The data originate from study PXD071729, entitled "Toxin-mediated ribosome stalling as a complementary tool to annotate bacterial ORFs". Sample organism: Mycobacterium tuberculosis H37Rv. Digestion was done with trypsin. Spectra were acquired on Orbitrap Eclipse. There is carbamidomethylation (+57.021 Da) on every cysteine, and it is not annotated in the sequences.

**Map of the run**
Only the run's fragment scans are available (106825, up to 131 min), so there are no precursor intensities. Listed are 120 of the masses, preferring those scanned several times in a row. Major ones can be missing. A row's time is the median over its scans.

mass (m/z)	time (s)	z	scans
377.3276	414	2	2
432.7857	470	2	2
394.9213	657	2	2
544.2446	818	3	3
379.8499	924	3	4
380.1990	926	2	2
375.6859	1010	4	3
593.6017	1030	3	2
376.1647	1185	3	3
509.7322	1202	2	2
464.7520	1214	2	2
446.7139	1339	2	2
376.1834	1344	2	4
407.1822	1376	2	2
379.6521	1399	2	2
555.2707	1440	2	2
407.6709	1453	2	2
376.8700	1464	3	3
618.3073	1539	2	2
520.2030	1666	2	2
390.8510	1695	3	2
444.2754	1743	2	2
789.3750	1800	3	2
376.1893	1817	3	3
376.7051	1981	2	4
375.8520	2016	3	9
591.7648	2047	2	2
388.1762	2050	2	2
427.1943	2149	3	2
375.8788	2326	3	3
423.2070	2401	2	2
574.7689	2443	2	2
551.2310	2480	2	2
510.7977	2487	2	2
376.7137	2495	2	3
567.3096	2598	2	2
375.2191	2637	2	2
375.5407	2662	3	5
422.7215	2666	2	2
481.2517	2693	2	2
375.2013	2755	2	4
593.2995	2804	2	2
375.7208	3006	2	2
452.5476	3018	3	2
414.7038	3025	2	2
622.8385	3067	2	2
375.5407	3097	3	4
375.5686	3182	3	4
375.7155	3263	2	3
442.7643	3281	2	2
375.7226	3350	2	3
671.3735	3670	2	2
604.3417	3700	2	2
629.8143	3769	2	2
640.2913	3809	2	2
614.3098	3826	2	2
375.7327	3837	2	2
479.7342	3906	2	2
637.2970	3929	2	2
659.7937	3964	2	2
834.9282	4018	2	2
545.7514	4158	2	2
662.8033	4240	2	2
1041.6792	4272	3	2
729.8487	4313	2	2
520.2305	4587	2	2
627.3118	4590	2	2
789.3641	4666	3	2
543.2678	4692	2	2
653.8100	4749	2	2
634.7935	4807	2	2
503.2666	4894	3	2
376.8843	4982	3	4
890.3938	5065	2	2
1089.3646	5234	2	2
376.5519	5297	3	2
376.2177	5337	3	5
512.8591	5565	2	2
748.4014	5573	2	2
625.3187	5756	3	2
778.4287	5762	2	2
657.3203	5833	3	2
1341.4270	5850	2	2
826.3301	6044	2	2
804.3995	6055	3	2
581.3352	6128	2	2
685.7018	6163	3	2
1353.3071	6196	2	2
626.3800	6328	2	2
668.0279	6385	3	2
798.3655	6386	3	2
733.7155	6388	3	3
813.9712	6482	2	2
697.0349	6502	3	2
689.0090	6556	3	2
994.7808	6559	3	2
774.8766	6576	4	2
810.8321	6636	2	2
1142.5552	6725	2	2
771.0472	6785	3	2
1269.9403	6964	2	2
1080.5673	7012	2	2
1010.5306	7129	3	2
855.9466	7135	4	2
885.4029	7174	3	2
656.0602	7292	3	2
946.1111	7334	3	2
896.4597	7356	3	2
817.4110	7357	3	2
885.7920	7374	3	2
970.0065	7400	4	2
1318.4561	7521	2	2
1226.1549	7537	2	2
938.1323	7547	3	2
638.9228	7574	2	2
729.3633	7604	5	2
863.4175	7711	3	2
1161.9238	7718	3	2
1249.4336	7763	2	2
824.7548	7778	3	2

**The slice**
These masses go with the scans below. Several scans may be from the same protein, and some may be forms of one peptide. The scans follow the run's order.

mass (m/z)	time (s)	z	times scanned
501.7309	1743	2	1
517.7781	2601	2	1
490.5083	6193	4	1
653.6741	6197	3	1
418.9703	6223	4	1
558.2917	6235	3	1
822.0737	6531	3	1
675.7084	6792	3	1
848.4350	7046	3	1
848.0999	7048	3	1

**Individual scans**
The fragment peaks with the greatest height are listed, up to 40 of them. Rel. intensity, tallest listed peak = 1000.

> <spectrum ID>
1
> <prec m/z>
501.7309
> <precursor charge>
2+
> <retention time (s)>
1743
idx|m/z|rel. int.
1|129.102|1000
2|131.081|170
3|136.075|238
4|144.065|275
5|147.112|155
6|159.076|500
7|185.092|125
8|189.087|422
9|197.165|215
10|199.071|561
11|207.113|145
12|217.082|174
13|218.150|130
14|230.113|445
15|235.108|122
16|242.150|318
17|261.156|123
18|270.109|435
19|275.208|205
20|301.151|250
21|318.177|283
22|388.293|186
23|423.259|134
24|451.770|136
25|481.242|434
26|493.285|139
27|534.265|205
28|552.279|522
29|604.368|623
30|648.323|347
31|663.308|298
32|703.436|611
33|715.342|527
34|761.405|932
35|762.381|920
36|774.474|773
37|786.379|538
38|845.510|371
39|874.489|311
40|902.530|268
Labelled peaks:
y1-H2O 129.102
b2-H2O 199.071
y7 786.379
y6 715.342
y5 552.279
b3-H2O 270.109
y4 481.242
a2 189.087
y3 318.177
y3-NH3 301.151
imm. Y 136.075
b2 217.082
y1 147.112
y2 261.156
Possible sequences:
1) DTAYAYGNK, 0.99
Probably co-isolated: TGAAVTDIKK, charge 2, m/z 502.29; its peaks: b2 159.076, b3 230.113, y2 275.208, y3 388.293, y5 604.368, y6 703.436, y7 774.474, y8 845.510, y9 902.530

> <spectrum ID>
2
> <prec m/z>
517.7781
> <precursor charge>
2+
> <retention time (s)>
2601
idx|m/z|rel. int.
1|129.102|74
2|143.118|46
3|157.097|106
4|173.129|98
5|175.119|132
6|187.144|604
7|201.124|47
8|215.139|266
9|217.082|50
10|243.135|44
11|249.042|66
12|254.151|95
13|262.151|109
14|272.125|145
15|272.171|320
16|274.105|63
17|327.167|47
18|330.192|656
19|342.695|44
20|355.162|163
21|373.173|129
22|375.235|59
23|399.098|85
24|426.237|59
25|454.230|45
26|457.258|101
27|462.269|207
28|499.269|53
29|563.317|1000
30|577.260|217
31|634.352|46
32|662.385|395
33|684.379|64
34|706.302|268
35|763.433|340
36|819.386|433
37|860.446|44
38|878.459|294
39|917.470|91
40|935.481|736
Labelled peaks:
y5 563.317
y9 935.481
y6 662.385
y7 763.433
y8 878.459
y4 462.269
b4-H2O 355.162
b3 272.125
y1 175.119
b4 373.173
y2 262.151
b2 157.097
int TV-CO 173.129
y9-H2O 917.470
a2 129.102
int GDT 274.105
y3 375.235
int DT 217.082
int TV 201.124
b5-H2O 454.230
b9 860.446
Possible sequences:
1) VGDTVTSLSR, 0.99

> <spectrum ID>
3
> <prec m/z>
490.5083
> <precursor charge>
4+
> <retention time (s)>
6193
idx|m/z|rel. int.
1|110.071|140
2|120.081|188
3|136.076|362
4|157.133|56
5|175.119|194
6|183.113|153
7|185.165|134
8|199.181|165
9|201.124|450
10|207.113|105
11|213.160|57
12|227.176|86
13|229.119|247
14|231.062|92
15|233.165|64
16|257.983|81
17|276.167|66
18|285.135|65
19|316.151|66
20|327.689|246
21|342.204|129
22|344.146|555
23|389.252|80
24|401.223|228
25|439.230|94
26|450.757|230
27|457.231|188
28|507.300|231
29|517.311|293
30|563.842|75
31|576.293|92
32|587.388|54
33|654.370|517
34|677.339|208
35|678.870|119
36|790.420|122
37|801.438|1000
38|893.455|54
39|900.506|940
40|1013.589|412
Labelled peaks:
imm. Y 136.076
y5 677.339
y1 175.119
imm. H 110.071
y6 790.420
a2 207.113
y3 439.230
y4 576.293
y2 276.167
Possible sequences:
1) YAESQHGGILLITHYTR, 0.90
Probably co-isolated: IDDIIVFHQLTR, charge 3, m/z 490.61; its peaks: b2 229.119, b3 344.146, y3 389.252, b4 457.231, y4 517.311, y5 654.370, y6 801.438, y7 900.506, y8 1013.589

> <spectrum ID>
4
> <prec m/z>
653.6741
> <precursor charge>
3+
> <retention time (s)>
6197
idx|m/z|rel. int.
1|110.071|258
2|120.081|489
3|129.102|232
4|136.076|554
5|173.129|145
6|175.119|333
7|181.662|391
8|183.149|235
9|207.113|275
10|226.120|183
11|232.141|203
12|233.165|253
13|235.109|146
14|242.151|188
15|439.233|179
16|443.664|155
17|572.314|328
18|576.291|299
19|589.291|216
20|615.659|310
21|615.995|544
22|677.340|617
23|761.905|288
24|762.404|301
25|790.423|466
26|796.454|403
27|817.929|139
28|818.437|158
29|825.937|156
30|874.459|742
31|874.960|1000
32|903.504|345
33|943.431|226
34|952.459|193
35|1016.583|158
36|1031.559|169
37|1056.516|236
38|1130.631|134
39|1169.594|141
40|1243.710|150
The same neutral mass as scan 3, in a different charge state and at about the same time. The peaks in common include that scan's y1, y3, y4, y5 and y6.
Labelled peaks:
y5 677.340
imm. Y 136.076
y6 790.423
y7 903.504
y1 175.119
y4 576.291
a2 207.113
imm. H 110.071
b10 1056.516
b9 943.431
y3 439.233
y8 1016.583
y11 1243.710
b2 235.109
b11 1169.594
Possible sequences:
1) YAESQHGGILLITHYTR, 0.99

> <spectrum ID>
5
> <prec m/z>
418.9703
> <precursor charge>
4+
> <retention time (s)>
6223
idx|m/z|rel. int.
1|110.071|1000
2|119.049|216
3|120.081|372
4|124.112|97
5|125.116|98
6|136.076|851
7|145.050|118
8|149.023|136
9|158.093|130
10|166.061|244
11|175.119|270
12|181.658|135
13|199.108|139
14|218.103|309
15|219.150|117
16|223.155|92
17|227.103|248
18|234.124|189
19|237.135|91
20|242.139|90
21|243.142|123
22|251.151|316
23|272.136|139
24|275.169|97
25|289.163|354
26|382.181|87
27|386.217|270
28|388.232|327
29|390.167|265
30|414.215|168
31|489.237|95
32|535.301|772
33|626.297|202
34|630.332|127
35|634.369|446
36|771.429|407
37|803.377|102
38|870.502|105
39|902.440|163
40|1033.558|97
Labelled peaks:
imm. H 110.071
imm. Y 136.076
y5 535.301
y6 634.369
y7 771.429
imm. F 120.081
y3 289.163
y4 388.232
int IH 251.151
y7^2 386.217
y1 175.119
int PEY 390.167
int PE 227.103
int PEYVH 626.297
b3 414.215
b7 902.440
int PE-CO 199.108
y3-NH3 272.136
y1-NH3 158.093
y11^2 630.332
y8 870.502
b6 803.377
y9 1033.558
int PEYV 489.237
int IH-CO 223.155
int VH 237.135
Possible sequences:
1) YIHPEYVHVFVGGR, 0.99

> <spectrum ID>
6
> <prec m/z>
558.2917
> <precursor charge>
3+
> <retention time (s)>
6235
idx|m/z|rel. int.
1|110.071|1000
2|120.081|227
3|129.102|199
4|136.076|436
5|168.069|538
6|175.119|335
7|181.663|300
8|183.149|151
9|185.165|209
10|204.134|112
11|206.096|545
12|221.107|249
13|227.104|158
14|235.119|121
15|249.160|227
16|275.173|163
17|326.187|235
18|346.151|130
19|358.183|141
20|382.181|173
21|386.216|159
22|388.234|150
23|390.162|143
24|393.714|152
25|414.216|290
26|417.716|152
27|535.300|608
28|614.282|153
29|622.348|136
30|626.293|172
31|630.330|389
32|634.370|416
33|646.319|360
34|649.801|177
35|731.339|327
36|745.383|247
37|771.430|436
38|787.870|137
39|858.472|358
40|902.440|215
The same neutral mass as scan 5, in a different charge state and at about the same time. The peaks in common include that scan's b7, y1, y4, y5, y6, y7, y7^2 and y11^2.
Labelled peaks:
imm. H 110.071
y5 535.300
y7 771.430
imm. Y 136.076
y6 634.370
y11^2 630.330
y1 175.119
b3 414.216
a2 249.160
imm. F 120.081
b7 902.440
int PEYVH 626.293
y7^2 386.216
int PE 227.104
y4 388.234
int HP 235.119
Possible sequences:
1) YIHPEYVHVFVGGR, 0.90
Probably co-isolated: M[Oxidation]AVLFHVLVGAQDAGK, charge 3, m/z 557.97; its peaks: y2 204.134, y3 275.173, y7 646.319, y8 745.383, y9 858.472

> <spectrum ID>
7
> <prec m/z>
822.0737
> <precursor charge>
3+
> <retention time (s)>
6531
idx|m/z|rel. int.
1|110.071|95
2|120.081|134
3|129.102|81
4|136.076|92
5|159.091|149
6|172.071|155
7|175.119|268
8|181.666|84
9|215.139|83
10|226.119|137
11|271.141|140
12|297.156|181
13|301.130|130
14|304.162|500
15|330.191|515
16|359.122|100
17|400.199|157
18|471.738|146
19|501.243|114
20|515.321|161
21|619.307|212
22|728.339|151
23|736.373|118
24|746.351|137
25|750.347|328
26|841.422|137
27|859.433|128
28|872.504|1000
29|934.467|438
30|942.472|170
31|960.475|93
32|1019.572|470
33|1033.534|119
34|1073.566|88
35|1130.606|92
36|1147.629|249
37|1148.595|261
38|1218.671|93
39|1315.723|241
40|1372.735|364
Labelled peaks:
y2 304.162
y8 934.467
y6 750.347
y1 175.119
y5 619.307
b9-H2O 942.472
b3 400.199
b7-H2O 728.339
b9-H2O^2 471.738
b8-H2O 841.422
b7 746.351
b2 301.130
b8 859.433
y9 1033.534
b4 501.243
int DGAD 359.122
imm. H 110.071
b9 960.475
imm. Y 136.076
b10 1073.566
int TI 215.139
Possible sequences:
1) YHVTSGTITLDGADVLAMSIDER, 0.99
Probably co-isolated: NGVGPAQFPAMLTALR, charge 2, m/z 821.94; its peaks: b2 172.071, b3 271.141, y8 872.504, y9 1019.572, y10 1147.629, y11 1218.671, y12 1315.723, y13 1372.735

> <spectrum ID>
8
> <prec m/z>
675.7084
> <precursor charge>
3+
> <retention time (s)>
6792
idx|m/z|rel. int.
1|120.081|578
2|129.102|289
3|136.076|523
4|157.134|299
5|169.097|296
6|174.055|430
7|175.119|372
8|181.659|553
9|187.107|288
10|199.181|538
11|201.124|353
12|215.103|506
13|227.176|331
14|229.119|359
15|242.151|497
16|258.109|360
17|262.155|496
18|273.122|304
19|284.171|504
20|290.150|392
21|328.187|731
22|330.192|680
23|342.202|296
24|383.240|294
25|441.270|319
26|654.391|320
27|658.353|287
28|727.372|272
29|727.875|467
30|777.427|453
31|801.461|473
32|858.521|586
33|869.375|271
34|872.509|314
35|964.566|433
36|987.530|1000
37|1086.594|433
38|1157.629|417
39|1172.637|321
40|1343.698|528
Labelled peaks:
y9 987.530
b3 328.187
imm. F 120.081
int IL-CO 199.181
y13 1343.698
b2 215.103
y2 284.171
int LQ 242.151
y7 801.461
y14-NH3^2 727.875
y10 1086.594
y11 1157.629
int GEA 258.109
int DI 229.119
int DI-CO 201.124
int IL 227.176
y6 654.391
b4 441.270
y8 872.509
int DIL 342.202
y3 383.240
y1-H2O 129.102
a2 187.107
y14-H2O^2 727.372
Possible sequences:
1) VDILLQGEAVDAFSAIVHK, 0.99

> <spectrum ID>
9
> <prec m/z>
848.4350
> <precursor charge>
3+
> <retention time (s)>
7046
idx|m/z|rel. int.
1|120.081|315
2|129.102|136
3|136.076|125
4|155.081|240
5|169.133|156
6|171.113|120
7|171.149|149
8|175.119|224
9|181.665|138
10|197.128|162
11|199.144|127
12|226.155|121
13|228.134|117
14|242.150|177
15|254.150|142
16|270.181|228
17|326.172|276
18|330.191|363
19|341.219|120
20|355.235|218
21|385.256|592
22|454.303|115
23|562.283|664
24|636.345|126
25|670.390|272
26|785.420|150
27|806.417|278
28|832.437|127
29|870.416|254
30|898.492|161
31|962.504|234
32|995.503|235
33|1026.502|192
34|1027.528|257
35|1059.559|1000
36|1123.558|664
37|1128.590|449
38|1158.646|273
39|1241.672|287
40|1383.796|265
Labelled peaks:
y10-CH4SO 1059.559
y10 1123.558
y10^2 562.283
imm. F 120.081
y7-CH4SO 806.417
int PVE 326.172
y7 870.416
b9 995.503
y9-CH4SO 962.504
y1 175.119
y9 1026.502
b3 242.150
int VPG 254.150
b8 832.437
y5 636.345
imm. Y 136.076
Possible sequences:
1) AGLFLAMQYPVEVPGVSM[Oxidation]SNFLR with an M+1 precursor, 0.90

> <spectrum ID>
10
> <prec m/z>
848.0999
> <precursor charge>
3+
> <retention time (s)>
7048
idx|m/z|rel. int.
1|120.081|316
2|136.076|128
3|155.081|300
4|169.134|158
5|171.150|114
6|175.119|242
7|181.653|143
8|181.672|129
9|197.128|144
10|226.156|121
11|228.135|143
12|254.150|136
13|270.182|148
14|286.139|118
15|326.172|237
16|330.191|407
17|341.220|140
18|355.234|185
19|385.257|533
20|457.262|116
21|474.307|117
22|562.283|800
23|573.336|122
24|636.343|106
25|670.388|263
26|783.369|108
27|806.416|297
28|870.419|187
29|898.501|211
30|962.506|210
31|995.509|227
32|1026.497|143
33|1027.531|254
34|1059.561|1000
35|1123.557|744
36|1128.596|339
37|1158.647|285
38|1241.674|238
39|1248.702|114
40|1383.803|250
Labelled peaks:
y10-CH4SO 1059.561
y10^2 562.283
y10 1123.557
imm. F 120.081
y7-CH4SO 806.416
y1 175.119
int PVE 326.172
b9 995.509
y9-CH4SO 962.506
y7 870.419
y9 1026.497
int VPG 254.150
imm. Y 136.076
b6 573.336
y6 783.369
y5 636.343
Possible sequences:
1) AGLFLAMQYPVEVPGVSM[Oxidation]SNFLR, 0.90
Probably co-isolated: VAGLDAGADDYLPKPFALEELLAR, charge 3, m/z 848.78; its peaks: b3 228.135, b4 341.220, y10 1158.647, y12 1383.803

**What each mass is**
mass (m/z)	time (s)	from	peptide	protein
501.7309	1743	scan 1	DTAYAYGNK	lepA
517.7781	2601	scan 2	VGDTVTSLSR	lepA
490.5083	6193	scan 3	YAESQHGGILLITHYTR	Probable conserved ATP-binding protein ABC transporter (O53154)
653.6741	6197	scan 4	YAESQHGGILLITHYTR	Probable conserved ATP-binding protein ABC transporter (O53154)
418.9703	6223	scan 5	YIHPEYVHVFVGGR	Probable conserved ATP-binding protein ABC transporter (O53154)
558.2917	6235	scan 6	YIHPEYVHVFVGGR	Probable conserved ATP-binding protein ABC transporter (O53154)
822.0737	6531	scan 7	YHVTSGTITLDGADVLAMSIDER	Probable conserved ATP-binding protein ABC transporter (O53154)
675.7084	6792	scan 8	VDILLQGEAVDAFSAIVHK	lepA
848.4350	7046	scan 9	AGLFLAMQYPVEVPGVSM[Oxidation]SNFLR with an M+1 precursor	Probable conserved ATP-binding protein ABC transporter (O53154)
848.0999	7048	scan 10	AGLFLAMQYPVEVPGVSM[Oxidation]SNFLR	Probable conserved ATP-binding protein ABC transporter (O53154)

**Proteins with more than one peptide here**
- Scans 1, 2 and 8: 3 peptides of Elongation factor 4 (lepA, P9WK97). These scans cover residues 317-326 and 533-560 of its 653 residues.
- Scans 3, 4, 5, 6, 7, 9 and 10: 4 peptides of Probable conserved ATP-binding protein ABC transporter (Rv1463, O53154). These scans cover residues 62-84, 87-109, 196-212 and 216-229 of its 266 residues.